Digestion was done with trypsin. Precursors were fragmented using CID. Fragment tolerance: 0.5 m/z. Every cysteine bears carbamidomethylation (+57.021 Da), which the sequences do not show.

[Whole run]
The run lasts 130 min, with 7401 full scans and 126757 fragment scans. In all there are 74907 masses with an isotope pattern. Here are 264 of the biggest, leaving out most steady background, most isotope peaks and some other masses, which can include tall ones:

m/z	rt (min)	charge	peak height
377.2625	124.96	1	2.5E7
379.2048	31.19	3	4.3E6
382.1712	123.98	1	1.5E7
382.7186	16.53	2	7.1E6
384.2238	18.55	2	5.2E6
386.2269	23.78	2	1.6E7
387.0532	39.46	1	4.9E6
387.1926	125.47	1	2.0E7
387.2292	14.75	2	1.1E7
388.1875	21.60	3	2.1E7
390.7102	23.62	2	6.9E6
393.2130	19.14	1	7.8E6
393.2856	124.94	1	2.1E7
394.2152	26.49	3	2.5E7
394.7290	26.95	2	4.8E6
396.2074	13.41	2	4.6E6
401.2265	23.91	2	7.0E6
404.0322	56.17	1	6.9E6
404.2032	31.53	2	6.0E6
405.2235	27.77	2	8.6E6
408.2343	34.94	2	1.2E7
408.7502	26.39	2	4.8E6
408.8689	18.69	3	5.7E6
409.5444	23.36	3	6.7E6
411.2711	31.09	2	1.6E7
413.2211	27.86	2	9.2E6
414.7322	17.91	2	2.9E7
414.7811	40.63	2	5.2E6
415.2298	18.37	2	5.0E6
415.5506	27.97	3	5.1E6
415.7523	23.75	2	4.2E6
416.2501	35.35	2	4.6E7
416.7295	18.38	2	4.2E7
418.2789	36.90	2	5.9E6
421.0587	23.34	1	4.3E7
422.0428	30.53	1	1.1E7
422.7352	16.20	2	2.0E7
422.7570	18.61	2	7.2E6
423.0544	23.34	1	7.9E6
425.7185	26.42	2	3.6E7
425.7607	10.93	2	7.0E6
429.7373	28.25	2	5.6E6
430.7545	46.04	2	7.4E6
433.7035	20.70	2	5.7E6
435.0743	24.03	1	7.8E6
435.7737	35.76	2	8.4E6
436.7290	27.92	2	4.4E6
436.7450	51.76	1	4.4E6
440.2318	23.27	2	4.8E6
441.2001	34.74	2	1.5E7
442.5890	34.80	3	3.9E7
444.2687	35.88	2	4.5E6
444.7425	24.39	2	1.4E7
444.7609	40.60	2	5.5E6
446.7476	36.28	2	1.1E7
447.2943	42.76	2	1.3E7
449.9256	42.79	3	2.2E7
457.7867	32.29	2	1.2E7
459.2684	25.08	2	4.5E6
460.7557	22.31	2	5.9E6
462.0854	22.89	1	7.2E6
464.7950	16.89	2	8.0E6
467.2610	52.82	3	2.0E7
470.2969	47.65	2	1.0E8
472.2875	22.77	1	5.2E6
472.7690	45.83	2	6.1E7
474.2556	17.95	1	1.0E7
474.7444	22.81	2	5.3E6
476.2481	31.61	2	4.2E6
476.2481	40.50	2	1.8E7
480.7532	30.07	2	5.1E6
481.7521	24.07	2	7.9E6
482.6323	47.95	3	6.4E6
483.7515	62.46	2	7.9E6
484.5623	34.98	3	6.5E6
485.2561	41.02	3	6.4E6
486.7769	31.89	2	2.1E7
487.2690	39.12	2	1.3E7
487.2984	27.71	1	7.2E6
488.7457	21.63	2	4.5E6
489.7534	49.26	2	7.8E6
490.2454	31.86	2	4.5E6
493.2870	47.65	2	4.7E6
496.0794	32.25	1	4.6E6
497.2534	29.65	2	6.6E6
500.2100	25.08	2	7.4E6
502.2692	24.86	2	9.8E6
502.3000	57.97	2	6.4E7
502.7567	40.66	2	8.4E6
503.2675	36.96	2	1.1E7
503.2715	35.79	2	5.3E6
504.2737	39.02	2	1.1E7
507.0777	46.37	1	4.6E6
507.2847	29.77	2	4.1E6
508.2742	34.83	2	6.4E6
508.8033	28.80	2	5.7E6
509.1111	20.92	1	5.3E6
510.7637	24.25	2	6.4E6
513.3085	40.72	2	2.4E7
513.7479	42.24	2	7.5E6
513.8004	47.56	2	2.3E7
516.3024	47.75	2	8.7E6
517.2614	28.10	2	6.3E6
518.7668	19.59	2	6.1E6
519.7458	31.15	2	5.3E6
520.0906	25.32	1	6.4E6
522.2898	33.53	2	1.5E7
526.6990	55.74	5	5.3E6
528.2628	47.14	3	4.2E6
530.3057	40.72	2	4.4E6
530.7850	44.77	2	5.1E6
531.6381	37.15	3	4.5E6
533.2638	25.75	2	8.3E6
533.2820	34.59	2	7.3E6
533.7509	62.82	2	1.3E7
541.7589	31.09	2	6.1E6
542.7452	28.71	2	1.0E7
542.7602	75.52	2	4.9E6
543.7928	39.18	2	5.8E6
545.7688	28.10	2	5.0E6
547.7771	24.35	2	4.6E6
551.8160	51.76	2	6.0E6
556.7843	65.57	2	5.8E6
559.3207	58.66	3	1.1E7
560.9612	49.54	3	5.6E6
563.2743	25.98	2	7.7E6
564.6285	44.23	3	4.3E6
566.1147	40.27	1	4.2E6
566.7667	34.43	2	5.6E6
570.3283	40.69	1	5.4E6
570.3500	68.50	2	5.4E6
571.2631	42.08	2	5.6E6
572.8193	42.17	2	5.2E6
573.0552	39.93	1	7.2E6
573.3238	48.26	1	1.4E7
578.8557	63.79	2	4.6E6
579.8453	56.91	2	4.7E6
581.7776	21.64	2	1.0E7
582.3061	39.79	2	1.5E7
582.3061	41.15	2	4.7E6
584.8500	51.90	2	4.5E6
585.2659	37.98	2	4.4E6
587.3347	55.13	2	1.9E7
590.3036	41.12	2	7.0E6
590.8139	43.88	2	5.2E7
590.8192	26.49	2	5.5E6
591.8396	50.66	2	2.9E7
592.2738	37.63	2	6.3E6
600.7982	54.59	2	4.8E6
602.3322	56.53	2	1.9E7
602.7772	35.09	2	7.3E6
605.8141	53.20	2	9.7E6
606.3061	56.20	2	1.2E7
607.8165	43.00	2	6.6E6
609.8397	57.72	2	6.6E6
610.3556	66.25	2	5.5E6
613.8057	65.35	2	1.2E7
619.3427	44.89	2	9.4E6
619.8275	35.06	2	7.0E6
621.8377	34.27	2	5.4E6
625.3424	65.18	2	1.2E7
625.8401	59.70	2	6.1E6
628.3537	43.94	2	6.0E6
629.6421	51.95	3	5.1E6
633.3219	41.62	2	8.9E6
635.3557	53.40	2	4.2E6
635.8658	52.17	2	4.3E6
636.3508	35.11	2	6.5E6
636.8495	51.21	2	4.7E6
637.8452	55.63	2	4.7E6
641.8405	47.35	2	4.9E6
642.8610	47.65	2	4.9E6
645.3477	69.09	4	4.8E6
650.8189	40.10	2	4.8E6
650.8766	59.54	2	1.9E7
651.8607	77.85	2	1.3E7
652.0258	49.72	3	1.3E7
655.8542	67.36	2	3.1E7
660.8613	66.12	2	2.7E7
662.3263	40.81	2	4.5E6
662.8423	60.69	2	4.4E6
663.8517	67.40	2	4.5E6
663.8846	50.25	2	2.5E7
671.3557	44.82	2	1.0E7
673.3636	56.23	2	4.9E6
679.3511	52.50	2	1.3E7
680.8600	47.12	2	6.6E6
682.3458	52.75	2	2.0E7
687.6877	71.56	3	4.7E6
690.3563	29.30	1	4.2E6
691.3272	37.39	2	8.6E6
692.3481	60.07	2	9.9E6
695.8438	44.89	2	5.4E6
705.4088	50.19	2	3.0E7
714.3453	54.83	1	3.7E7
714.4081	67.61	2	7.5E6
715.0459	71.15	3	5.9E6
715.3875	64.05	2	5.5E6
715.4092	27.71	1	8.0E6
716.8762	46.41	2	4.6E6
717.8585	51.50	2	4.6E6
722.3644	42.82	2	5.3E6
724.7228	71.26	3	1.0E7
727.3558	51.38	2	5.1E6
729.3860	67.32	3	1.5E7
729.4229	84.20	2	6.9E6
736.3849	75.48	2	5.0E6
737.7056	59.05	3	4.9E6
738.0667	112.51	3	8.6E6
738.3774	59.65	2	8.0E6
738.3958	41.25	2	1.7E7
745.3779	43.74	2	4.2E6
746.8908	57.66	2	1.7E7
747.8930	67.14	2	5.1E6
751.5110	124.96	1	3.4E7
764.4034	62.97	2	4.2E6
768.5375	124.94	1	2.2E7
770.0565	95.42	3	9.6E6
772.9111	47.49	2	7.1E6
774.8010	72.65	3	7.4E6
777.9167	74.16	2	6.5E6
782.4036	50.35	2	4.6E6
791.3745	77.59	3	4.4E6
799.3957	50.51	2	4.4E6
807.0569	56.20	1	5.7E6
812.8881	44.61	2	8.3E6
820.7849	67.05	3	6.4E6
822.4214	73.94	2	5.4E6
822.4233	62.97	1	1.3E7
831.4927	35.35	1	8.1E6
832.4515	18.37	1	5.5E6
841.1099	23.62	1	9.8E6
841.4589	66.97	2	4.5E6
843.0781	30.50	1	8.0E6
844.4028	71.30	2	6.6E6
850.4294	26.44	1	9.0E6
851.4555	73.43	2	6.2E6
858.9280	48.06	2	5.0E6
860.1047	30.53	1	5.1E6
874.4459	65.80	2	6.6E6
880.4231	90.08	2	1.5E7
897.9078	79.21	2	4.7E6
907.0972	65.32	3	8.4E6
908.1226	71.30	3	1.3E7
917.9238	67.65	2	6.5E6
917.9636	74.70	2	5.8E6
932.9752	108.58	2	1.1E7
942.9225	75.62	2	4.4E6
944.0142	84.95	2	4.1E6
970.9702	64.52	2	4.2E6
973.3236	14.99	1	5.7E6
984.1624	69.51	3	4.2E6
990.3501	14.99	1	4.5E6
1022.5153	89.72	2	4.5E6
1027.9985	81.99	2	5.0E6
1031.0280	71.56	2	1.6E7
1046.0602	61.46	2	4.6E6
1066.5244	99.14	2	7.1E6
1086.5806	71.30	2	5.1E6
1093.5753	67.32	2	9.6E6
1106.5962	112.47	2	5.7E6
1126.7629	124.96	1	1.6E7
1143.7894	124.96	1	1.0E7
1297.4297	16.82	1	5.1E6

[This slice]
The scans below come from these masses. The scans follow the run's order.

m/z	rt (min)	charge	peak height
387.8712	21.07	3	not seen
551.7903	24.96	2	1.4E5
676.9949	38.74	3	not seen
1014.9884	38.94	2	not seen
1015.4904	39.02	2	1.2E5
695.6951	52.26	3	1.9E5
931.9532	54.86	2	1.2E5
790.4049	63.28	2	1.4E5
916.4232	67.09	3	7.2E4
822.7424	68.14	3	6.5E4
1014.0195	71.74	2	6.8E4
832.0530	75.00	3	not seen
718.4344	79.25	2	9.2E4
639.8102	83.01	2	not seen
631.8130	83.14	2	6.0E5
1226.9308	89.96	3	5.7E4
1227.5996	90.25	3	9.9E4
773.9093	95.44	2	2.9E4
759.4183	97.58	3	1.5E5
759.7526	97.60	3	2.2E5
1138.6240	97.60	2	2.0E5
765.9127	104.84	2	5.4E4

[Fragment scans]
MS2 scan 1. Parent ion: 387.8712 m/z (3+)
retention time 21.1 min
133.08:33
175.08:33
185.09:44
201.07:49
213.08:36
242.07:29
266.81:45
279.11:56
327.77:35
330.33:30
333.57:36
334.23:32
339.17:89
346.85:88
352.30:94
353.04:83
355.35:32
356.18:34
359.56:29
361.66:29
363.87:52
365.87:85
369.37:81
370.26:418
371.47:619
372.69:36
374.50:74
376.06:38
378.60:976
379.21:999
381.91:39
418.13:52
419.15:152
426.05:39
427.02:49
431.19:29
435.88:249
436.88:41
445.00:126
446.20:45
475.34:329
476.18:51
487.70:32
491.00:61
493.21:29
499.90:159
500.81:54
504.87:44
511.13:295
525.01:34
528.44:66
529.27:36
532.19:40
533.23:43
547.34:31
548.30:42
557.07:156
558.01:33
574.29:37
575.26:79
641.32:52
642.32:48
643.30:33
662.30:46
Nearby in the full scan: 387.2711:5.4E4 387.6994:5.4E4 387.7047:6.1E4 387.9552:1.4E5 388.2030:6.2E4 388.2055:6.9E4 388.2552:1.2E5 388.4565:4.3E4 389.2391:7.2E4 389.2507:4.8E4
Annotation: -
Rank 1: none found

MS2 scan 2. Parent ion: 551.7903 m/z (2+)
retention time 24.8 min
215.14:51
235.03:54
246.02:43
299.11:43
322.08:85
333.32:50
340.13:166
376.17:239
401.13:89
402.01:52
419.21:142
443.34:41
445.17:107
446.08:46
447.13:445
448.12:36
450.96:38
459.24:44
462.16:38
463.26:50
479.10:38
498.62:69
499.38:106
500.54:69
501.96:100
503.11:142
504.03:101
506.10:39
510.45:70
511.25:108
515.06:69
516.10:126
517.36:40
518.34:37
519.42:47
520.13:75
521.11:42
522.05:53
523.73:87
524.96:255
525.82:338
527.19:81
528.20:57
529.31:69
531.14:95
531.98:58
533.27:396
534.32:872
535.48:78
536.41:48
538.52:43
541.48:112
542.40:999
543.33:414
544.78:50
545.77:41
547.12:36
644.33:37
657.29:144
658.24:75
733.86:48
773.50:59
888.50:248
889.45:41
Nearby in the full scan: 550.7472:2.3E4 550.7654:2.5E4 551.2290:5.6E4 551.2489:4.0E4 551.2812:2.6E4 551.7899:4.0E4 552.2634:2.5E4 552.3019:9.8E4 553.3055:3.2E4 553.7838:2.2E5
Annotation:
445.17: y4
516.10: y5
644.33: y6
888.50: y8
215.14: b2
459.24: b4
542.40: precursor-H2O 2+
889.45: y8 isotope
Rank 1: ITDEQANALK (0.99)

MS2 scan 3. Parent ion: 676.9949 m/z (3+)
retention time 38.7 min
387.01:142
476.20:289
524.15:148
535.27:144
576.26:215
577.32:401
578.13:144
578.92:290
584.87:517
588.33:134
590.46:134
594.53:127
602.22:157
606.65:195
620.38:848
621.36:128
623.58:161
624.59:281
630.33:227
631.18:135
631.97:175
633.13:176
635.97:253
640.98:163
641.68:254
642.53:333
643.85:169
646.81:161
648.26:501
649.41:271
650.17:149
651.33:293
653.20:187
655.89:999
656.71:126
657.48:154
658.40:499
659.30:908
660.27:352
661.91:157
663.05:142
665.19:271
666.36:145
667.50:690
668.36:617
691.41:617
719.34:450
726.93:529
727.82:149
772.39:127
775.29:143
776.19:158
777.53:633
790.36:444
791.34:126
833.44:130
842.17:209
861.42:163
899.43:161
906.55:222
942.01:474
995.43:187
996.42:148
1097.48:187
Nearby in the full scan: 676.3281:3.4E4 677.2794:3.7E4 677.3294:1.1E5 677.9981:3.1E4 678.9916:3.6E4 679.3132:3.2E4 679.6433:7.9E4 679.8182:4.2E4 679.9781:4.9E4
Annotation:
476.20: y4
577.32: y5
648.26: y6
719.34: y7
790.36: y8
861.42: y9
535.27: b10 2+
584.87: b11 2+
620.38: b12 2+
655.89: b13 2+
691.41: b14 2+
726.93: b15 2+
777.53: b16 2+
906.55: b18 2+
942.01: b19 2+
630.33: y6-H2O
772.39: y8-H2O
646.81: b13-H2O 2+
578.13: y5 isotope
649.41: y6 isotope
791.34: y8 isotope
Rank 1: KEPAEGQEAEVAAAATEEAK (0.99)

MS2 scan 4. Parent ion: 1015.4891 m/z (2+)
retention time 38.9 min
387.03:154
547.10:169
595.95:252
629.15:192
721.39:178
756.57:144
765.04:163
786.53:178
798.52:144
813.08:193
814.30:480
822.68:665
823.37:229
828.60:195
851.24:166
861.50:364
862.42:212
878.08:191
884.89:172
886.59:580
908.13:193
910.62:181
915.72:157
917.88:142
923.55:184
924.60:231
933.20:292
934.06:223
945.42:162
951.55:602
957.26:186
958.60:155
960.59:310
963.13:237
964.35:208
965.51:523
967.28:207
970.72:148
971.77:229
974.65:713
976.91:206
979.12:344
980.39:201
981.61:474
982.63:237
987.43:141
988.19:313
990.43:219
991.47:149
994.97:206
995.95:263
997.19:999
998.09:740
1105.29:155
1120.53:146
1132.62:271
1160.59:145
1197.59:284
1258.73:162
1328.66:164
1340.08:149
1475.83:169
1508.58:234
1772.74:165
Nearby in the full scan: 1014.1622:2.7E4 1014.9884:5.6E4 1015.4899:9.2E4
Annotation:
861.50: y9
960.59: y10
1160.59: y12
886.59: y18 2+
851.24: b8-H2O
923.55: b9-NH3
862.42: y9 isotope
Rank 1: KEPAEGQEAEVAAAATEEAK selected as M+1 (0.55)

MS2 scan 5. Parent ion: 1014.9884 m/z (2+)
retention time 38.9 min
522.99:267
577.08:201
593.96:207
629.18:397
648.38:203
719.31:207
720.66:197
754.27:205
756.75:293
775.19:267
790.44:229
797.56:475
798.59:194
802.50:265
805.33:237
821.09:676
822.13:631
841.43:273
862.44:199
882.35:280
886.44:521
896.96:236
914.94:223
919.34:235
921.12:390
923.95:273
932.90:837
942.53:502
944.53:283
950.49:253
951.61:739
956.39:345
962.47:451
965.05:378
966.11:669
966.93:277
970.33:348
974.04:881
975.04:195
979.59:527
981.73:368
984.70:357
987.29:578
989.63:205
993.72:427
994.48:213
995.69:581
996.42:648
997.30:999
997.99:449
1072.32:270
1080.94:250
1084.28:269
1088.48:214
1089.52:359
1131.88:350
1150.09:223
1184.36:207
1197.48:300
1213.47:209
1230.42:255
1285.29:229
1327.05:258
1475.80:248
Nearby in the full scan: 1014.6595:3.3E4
The same neutral mass as scan 3, at another charge and at about the same time. The peaks in common include scan 3's y5, y6, y7 and y8.
Annotation:
577.08: y5
648.38: y6
719.31: y7
790.44: y8
1089.52: y11
802.50: y16 2+
886.44: y18 2+
841.43: a8
Rank 1: KEPAEGQEAEVAAAATEEAK (0.90)

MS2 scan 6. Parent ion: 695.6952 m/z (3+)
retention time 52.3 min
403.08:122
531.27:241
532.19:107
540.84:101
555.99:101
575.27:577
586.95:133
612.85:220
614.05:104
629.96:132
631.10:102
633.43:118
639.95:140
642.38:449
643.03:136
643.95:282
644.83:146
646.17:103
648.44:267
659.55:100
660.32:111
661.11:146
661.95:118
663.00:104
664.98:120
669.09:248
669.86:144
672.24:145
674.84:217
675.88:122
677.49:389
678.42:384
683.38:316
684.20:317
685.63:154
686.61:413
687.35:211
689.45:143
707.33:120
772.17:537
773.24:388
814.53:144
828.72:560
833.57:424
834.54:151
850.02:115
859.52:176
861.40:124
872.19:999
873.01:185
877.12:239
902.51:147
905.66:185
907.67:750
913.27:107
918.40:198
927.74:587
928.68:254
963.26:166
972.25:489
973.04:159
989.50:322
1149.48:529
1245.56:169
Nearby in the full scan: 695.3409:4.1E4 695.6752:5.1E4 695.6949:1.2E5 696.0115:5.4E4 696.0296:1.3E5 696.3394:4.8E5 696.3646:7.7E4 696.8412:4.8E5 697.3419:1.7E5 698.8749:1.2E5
Annotation:
586.95: y9 2+
707.33: y11 2+
772.17: y12 2+
828.72: y13 2+
872.19: y14 2+
907.67: y15 2+
972.25: y16 2+
913.27: b9
850.02: b15 2+
672.24: b7 or y17 3+
Rank 1: AAEASLEQLQYTQQHLVR (0.99)

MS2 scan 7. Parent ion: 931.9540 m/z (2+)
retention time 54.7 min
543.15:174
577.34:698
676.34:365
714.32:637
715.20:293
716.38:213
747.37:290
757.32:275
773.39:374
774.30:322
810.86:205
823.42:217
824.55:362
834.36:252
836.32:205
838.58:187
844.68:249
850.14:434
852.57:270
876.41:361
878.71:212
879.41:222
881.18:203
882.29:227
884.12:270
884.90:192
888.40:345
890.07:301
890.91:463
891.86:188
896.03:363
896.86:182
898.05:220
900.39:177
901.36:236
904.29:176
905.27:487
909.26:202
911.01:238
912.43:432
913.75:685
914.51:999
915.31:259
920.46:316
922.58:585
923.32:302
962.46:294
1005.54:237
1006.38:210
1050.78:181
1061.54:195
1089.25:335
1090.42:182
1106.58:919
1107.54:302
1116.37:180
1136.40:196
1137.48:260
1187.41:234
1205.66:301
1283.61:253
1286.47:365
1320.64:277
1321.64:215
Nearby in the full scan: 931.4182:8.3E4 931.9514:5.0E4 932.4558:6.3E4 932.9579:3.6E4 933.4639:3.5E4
Annotation:
577.34: y5
676.34: y6
747.37: y7
876.41: y8
1005.54: y9
1106.58: y10
1205.66: y11
1320.64: y12
543.15: b5
757.32: b7
1116.37: b10
1187.41: b11
1286.47: b12
1107.54: y10 isotope
1321.64: y12 isotope
Rank 1: LGENEDVTEEAVSTTLR (0.99)

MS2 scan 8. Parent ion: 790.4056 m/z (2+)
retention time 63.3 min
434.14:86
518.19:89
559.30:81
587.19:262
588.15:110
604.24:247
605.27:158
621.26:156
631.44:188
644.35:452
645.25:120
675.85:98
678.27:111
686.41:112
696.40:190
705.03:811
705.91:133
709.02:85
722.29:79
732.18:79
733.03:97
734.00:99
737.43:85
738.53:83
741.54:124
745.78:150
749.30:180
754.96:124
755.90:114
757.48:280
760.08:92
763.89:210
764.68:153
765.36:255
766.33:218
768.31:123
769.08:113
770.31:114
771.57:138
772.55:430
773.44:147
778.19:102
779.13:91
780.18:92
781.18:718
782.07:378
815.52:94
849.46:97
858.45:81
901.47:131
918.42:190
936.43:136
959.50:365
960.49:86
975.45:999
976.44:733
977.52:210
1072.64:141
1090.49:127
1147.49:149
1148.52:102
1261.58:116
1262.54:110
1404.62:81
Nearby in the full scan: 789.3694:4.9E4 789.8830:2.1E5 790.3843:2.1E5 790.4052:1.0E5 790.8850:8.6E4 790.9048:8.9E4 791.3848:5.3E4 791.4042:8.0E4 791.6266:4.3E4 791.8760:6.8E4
Annotation:
434.14: y4
644.35: y6
757.48: y7
858.45: y8
959.50: y9
1072.64: y10
621.26: b5
722.29: b6
936.43: b8
1261.58: b11
918.42: b8-H2O
781.18: precursor-H2O 2+
645.25: y6 isotope
960.49: y9 isotope
1262.54: b11 isotope
Rank 1: CFAEITTIPLDTAK (0.99)

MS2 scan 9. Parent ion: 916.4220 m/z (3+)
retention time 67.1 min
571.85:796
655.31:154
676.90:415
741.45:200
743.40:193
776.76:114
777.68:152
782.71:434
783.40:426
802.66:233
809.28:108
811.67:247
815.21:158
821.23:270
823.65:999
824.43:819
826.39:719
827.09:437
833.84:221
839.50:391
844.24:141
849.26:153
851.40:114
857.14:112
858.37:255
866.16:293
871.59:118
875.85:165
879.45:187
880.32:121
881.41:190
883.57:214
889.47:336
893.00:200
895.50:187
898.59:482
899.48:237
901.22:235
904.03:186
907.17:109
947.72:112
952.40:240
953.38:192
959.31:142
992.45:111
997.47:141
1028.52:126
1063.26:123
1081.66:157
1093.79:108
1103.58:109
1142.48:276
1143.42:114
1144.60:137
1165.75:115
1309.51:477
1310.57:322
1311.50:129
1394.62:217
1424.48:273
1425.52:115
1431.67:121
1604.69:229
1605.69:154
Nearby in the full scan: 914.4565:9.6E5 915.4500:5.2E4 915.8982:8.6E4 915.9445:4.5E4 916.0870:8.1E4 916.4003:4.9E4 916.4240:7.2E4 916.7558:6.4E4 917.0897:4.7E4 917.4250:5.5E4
Annotation:
1142.48: y10
571.85: y10 2+
676.90: y12 2+
741.45: y13 2+
1394.62: b12
1604.69: b14
851.40: b15 2+
1143.42: y10 isotope
1605.69: b14 isotope
Rank 1: SELLVDDNTDYEPLPGGEQICPER selected as M+1 (0.60)

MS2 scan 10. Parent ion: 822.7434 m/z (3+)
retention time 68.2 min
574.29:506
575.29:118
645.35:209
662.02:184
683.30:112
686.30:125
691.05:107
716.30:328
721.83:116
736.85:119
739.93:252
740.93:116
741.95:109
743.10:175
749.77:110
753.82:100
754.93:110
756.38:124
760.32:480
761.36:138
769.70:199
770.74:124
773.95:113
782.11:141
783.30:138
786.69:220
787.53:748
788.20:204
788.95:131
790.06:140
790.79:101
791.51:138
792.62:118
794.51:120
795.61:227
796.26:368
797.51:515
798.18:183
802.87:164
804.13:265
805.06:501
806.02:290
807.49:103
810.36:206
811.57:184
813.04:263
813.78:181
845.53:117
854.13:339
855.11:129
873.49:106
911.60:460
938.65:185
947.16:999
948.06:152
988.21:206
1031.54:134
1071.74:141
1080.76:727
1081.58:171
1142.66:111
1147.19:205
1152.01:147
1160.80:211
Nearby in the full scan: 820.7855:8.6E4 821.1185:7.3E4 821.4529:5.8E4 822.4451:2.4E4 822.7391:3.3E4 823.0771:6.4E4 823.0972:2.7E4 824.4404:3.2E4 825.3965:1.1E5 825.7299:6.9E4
Annotation:
574.29: y5
645.35: y6
760.32: y7
873.49: y8
769.70: y13 2+
683.30: b12 2+
739.93: b13 2+
797.51: b14 2+
854.13: b15 2+
911.60: b16 2+
947.16: b17 2+
1080.76: b20 2+
1160.80: b21 2+
575.29: y5 isotope
761.36: y7 isotope
Rank 1: NPALGHPIEYICLDLDAPAVCK (0.90)

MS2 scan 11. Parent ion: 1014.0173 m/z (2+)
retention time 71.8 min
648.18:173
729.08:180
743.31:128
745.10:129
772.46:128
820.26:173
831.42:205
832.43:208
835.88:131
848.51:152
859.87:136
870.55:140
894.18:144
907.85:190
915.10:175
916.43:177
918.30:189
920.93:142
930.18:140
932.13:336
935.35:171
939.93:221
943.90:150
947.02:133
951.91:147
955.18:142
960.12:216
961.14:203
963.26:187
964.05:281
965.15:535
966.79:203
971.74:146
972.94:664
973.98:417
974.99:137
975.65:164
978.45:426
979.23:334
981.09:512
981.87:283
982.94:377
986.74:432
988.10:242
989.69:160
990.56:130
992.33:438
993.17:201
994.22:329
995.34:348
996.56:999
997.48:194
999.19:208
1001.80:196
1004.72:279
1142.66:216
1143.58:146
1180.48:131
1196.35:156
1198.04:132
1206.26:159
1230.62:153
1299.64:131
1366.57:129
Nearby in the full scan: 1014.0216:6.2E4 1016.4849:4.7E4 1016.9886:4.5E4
Annotation:
648.18: y6
848.51: y8
935.35: y9
992.33: y10
831.42: y8-NH3
772.46: b7-H2O
993.17: y10 isotope
Rank 1: FLTIISDASSGSSLGSLTDR (0.60)

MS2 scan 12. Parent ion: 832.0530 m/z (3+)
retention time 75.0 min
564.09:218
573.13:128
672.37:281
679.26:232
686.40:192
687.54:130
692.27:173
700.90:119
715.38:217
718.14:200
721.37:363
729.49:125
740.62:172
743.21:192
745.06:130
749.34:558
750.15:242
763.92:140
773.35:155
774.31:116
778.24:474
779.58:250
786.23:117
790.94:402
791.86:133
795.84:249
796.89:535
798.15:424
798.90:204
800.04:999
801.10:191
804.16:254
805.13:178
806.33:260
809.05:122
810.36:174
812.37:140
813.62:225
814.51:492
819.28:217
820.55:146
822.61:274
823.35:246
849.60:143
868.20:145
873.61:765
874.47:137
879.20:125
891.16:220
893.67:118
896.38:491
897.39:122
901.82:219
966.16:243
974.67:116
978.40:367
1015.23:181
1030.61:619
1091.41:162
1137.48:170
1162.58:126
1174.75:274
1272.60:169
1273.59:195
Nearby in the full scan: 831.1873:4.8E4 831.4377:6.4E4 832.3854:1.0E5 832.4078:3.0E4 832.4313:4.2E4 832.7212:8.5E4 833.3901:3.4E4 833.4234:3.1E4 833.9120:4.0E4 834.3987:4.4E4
Annotation:
564.09: y4
692.27: y5
749.34: y6
896.38: y7
1137.48: y10
740.62: y13 2+
679.26: b12 2+
800.04: b15 2+
873.61: b16 2+
966.16: b18 2+
1030.61: b19 2+
1174.75: b21 2+
790.94: b15-H2O 2+
750.15: y6 isotope
897.39: y7 isotope
Rank 1: SRDDPFPAEWGVGAIFGQECQK (0.99)

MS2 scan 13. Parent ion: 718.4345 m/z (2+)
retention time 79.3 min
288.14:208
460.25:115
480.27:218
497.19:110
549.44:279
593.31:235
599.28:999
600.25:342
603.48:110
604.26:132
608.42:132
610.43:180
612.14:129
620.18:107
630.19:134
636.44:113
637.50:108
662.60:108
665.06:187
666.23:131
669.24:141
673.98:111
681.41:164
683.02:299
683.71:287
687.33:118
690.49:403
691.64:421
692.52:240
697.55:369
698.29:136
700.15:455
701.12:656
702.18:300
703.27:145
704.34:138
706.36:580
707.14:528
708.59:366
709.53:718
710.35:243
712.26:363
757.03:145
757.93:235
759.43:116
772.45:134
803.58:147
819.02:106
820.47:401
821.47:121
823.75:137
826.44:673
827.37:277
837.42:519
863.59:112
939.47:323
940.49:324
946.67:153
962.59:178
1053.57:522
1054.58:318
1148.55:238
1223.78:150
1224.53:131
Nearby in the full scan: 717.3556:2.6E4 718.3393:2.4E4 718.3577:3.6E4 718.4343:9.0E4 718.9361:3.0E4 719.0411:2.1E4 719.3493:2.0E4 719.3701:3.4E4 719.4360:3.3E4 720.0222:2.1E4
Annotation:
288.14: y2
599.28: y5
712.26: y6
826.44: y7
939.47: y8
1053.57: y9
1223.78: y11
497.19: b5
610.43: b6
837.42: b8
1148.55: b11
480.27: b5-NH3
593.31: b6-NH3
706.36: b7-H2O
709.53: precursor-H2O 2+
600.25: y5 isotope
827.37: y7 isotope
1054.58: y9 isotope
Rank 1: VLGLNLNLPVDLR (0.99)

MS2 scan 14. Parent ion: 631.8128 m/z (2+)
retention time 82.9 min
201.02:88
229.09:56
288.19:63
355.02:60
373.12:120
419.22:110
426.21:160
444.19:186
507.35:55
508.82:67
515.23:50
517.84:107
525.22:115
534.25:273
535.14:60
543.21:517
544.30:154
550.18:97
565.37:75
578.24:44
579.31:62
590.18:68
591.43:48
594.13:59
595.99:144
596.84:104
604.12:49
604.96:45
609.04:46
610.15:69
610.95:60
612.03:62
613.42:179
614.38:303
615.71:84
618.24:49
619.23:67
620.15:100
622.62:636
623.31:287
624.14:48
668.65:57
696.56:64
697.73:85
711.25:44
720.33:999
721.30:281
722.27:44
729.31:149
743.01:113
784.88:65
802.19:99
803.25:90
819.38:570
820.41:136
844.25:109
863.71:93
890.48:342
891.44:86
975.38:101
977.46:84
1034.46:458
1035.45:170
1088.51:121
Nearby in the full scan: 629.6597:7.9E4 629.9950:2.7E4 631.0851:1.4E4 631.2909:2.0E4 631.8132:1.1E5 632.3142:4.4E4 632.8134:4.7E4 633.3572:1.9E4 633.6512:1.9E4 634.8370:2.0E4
Annotation:
288.19: y2
419.22: y3
534.25: y4
720.33: y5
819.38: y6
890.48: y7
977.46: y8
1034.46: y9
517.84: y9 2+
229.09: b2
373.12: b4
444.19: b5
543.21: b6
729.31: b7
844.25: b8
975.38: b9
1088.51: b10
355.02: b4-H2O
426.21: b5-H2O
525.22: b6-H2O
711.25: b7-H2O
201.02: a2
515.23: a6
622.62: precursor-H2O 2+
535.14: y4 isotope
544.30: b6 isotope
721.30: y5 isotope
820.41: y6 isotope
891.44: y7 isotope
1035.45: y9 isotope
Rank 1: DLGSAVWDMIR (0.99)

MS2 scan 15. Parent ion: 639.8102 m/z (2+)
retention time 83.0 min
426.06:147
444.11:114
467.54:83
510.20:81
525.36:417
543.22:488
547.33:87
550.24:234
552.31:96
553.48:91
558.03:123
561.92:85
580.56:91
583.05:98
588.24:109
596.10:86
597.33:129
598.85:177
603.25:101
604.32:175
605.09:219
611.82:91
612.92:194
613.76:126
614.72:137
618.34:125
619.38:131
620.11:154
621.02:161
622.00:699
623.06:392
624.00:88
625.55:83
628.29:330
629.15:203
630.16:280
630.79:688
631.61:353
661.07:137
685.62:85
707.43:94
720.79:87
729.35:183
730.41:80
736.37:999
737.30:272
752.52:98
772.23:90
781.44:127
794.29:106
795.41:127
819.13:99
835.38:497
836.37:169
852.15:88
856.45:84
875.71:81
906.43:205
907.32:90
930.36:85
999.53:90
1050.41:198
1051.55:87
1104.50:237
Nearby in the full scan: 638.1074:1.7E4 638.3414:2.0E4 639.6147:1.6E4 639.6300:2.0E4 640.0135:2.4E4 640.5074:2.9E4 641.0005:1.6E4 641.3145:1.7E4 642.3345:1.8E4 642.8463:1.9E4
Relative to scan 14, the neutral mass is about 15.99 Da heavier. Recurring here: that scan's b5, b6 and b7. Shifted by that mass: scan 14's b10 to 1104.50, y4 to 550.24, y5 to 736.37, y6 to 835.38, y7 to 906.43.
Annotation:
550.24: y4
736.37: y5
835.38: y6
906.43: y7
1050.41: y9
444.11: b5
543.22: b6
729.35: b7
1104.50: b10
630.79: precursor-H2O 2+
730.41: b7 isotope
737.30: y5 isotope
836.37: y6 isotope
907.32: y7 isotope
1051.55: y9 isotope
Rank 1: DLGSAVWDM[Oxidation]IR (0.99)

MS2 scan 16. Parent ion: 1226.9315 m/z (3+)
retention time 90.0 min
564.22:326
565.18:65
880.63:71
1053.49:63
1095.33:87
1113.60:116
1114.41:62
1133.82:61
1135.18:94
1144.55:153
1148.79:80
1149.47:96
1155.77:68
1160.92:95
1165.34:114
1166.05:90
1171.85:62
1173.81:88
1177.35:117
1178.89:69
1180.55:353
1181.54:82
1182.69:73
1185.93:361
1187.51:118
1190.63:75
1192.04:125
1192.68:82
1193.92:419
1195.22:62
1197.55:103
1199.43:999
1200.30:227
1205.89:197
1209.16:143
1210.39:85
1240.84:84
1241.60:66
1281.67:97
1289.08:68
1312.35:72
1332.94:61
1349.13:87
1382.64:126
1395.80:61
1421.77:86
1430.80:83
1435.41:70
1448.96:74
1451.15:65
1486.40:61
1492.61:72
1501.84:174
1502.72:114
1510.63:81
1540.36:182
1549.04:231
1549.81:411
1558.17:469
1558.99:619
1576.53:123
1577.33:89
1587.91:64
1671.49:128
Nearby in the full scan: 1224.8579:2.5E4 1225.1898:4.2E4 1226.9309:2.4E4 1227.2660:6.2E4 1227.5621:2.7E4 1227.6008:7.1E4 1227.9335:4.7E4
Annotation:
564.22: y4
1180.55: y10
1281.67: y11
1382.64: y12
1510.63: y14
1171.85: y21 2+
1349.13: y24 2+
1576.53: y28 2+
1113.60: b19 2+
1149.47: b20 2+
1199.43: b21 2+
1430.80: b25 2+
1501.84: b27 2+
1558.17: b28 2+
1671.49: b30 2+
1190.63: b21-H2O 2+
1421.77: b25-H2O 2+
565.18: y4 isotope
1181.54: y10 isotope
Rank 1: ELVWPELDQLLRDEDDTTGATTPYTAAIPEYR (0.90)

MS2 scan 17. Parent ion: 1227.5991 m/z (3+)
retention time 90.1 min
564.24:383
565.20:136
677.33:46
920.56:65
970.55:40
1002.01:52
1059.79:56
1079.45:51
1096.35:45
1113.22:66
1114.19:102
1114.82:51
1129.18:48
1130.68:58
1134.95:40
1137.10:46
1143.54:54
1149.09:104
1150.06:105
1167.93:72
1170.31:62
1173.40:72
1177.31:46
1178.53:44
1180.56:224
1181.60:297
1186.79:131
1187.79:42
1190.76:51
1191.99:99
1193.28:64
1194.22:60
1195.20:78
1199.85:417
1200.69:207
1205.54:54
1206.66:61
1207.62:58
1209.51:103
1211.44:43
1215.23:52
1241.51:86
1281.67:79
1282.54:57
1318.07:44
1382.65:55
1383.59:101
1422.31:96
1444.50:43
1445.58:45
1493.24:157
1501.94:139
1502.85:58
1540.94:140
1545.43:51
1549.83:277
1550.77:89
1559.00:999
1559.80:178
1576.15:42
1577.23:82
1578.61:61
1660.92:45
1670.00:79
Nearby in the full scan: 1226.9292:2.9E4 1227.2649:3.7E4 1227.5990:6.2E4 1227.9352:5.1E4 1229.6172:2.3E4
Annotation:
564.24: y4
677.33: y5
920.56: y8
1180.56: y10
1281.67: y11
1382.65: y12
1576.15: y28 2+
1149.09: b20 2+
1199.85: b21 2+
1501.94: b27 2+
1205.54: b10-H2O
1206.66: b10-NH3
1241.51: b22-H2O 2+ or b22-NH3 2+
565.20: y4 isotope
1207.62: b10-NH3 isotope
1282.54: y11 isotope
Rank 1: ELVWPELDQLLRDEDDTTGATTPYTAAIPEYR selected as M+2 (0.90)

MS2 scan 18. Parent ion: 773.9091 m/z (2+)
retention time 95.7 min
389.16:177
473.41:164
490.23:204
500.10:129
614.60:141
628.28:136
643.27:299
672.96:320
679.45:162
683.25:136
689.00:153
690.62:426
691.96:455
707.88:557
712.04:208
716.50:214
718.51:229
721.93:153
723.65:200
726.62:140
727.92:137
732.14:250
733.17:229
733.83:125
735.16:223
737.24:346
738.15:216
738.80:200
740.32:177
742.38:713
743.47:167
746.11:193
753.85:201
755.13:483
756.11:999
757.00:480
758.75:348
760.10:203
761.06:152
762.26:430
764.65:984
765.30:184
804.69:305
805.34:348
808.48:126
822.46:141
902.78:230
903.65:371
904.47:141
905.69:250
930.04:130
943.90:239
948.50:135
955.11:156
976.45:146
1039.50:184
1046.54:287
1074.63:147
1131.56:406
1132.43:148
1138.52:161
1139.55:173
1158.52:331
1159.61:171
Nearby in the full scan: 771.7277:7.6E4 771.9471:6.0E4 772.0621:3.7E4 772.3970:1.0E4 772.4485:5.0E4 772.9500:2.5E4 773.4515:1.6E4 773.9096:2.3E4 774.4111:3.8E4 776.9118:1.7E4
Annotation:
389.16: y4
490.23: y5
805.34: y8
904.47: y9
1074.63: y11
1131.56: y12
679.45: y14 2+
643.27: b6
742.38: b7
1158.52: b11
1039.50: b10-H2O
764.65: precursor-H2O 2+
743.47: b7 isotope
1132.43: y12 isotope
1159.61: b11 isotope
Rank 1: [Acetyl]-M[Oxidation]ILGGLVDSLTGANK (0.99)

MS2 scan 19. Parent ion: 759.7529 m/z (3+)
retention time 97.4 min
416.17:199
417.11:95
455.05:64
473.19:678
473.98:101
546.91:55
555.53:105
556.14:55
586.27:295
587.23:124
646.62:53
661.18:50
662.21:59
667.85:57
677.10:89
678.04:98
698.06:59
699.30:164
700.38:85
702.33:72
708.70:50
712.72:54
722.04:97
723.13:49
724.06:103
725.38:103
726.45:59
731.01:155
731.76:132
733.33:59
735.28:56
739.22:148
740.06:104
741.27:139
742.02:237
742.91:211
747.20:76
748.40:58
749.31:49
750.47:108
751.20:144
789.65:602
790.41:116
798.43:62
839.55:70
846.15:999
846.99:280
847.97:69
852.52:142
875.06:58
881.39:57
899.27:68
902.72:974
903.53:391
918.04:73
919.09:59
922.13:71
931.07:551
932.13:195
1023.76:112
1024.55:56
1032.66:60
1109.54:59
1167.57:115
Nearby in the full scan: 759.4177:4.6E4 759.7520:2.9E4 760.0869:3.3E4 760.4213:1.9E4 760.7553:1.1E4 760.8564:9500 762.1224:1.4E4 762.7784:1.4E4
Annotation:
416.17: y4
473.19: y5
586.27: y6
699.30: y7
798.43: y8
1109.54: y11
555.53: y11 2+
1032.66: y19 2+
852.52: b7
1167.57: b10
789.65: b14 2+
846.15: b15 2+
902.72: b16 2+
931.07: b17 2+
731.01: b13-H2O 2+
587.23: y6 isotope
700.38: y7 isotope
Rank 1: LVSYFELSDLPTLVLIGPDGK selected as M+1 (0.90)

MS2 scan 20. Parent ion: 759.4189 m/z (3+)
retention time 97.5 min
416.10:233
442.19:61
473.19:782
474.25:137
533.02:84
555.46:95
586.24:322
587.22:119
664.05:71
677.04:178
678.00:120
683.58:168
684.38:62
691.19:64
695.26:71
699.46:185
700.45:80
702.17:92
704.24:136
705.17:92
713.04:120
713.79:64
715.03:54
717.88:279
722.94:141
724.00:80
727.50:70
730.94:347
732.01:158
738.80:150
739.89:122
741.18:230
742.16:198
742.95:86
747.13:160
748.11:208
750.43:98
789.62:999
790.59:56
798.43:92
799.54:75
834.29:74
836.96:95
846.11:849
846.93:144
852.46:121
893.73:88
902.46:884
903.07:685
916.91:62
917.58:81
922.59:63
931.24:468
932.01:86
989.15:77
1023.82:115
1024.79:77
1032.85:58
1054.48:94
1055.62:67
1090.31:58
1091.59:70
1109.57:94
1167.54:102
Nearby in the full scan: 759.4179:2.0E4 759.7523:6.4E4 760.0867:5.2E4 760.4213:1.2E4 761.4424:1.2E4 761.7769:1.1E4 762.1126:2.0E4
Annotation:
416.10: y4
473.19: y5
586.24: y6
699.46: y7
798.43: y8
1109.57: y11
555.46: y11 2+
713.04: y14 2+
989.15: y18 2+
852.46: b7
1054.48: b9
1167.54: b10
683.58: b12 2+
789.62: b14 2+
846.11: b15 2+
902.46: b16 2+
931.24: b17 2+
1091.59: y11-H2O
730.94: b13-H2O 2+
836.96: b15-H2O 2+
474.25: y5 isotope
587.22: y6 isotope
700.45: y7 isotope
1055.62: b9 isotope
Rank 1: LVSYFELSDLPTLVLIGPDGK (0.99)

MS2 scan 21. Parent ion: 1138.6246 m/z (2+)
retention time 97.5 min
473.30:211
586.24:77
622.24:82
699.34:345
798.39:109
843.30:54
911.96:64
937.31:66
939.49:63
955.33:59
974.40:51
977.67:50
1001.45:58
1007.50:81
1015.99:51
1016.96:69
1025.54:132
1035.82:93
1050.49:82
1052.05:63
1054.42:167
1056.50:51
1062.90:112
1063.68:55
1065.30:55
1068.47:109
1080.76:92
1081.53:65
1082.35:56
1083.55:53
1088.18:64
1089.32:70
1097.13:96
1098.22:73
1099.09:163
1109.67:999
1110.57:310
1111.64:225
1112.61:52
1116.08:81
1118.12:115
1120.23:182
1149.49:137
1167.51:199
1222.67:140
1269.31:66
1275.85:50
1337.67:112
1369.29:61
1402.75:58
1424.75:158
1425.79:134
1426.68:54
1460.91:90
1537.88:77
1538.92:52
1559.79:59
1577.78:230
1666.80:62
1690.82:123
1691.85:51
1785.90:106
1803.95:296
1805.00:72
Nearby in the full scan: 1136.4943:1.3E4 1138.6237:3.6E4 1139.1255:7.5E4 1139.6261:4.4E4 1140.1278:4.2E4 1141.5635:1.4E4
The same neutral mass as scan 20, at another charge and at about the same time. The peaks in common include scan 20's b9, b10, y5, y6, y7, y8 and y11.
Annotation:
473.30: y5
586.24: y6
699.34: y7
798.39: y8
1109.67: y11
1222.67: y12
1337.67: y13
1424.75: y14
1537.88: y15
1666.80: y16
939.49: b8
1054.42: b9
1167.51: b10
1577.78: b14
1690.82: b15
1803.95: b16
1149.49: b10-H2O
1559.79: b14-H2O
1785.90: b16-H2O
1110.57: y11 isotope
1425.79: y14 isotope
1538.92: y15 isotope
1691.85: b15 isotope
1805.00: b16 isotope
Rank 1: LVSYFELSDLPTLVLIGPDGK (0.99)

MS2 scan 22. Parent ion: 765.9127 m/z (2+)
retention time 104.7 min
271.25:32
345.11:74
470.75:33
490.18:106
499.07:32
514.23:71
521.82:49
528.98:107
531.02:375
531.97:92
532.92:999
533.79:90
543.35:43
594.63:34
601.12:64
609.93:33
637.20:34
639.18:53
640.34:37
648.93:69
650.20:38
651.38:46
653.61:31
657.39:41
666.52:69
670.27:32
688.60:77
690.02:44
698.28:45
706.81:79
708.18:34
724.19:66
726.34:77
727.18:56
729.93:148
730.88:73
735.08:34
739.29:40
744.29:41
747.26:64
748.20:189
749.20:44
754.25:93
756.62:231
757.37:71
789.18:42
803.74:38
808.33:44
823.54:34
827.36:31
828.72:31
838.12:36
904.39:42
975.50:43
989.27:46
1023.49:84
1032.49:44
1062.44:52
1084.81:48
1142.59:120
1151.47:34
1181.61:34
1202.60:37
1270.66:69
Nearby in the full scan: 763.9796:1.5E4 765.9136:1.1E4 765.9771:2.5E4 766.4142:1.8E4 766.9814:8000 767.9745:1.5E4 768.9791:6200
Relative to scan 18, the neutral mass is about 15.99 Da lighter. The peaks in common include scan 18's y5 and y9. Shifted by that mass: that scan's b7 to 726.34, b11 to 1142.59.
Annotation:
490.18: y5
904.39: y9
514.23: b5
726.34: b7
1142.59: b11
1270.66: b13
528.98: y11-H2O 2+
1023.49: b10-H2O
1181.61: b12-H2O
756.62: precursor-H2O 2+
Rank 1: [Acetyl]-MILGGLVDSLTGANK (0.99)

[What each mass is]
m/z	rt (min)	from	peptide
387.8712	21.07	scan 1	not assigned
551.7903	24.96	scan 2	ITDEQANALK
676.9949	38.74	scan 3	KEPAEGQEAEVAAAATEEAK
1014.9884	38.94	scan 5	KEPAEGQEAEVAAAATEEAK
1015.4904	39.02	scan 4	KEPAEGQEAEVAAAATEEAK selected as M+1 (uncertain)
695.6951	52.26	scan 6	AAEASLEQLQYTQQHLVR
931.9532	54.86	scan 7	LGENEDVTEEAVSTTLR
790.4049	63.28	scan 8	CFAEITTIPLDTAK
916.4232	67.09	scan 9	SELLVDDNTDYEPLPGGEQICPER selected as M+1 (uncertain)
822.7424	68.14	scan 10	NPALGHPIEYICLDLDAPAVCK
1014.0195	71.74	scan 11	FLTIISDASSGSSLGSLTDR (uncertain)
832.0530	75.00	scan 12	SRDDPFPAEWGVGAIFGQECQK
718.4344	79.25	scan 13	VLGLNLNLPVDLR
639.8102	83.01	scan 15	DLGSAVWDM[Oxidation]IR
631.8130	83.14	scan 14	DLGSAVWDMIR
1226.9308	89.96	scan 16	ELVWPELDQLLRDEDDTTGATTPYTAAIPEYR
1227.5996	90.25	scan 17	ELVWPELDQLLRDEDDTTGATTPYTAAIPEYR selected as M+2
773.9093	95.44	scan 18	[Acetyl]-M[Oxidation]ILGGLVDSLTGANK
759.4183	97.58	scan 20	LVSYFELSDLPTLVLIGPDGK
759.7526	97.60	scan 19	LVSYFELSDLPTLVLIGPDGK selected as M+1
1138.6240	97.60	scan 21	LVSYFELSDLPTLVLIGPDGK
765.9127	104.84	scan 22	[Acetyl]-MILGGLVDSLTGANK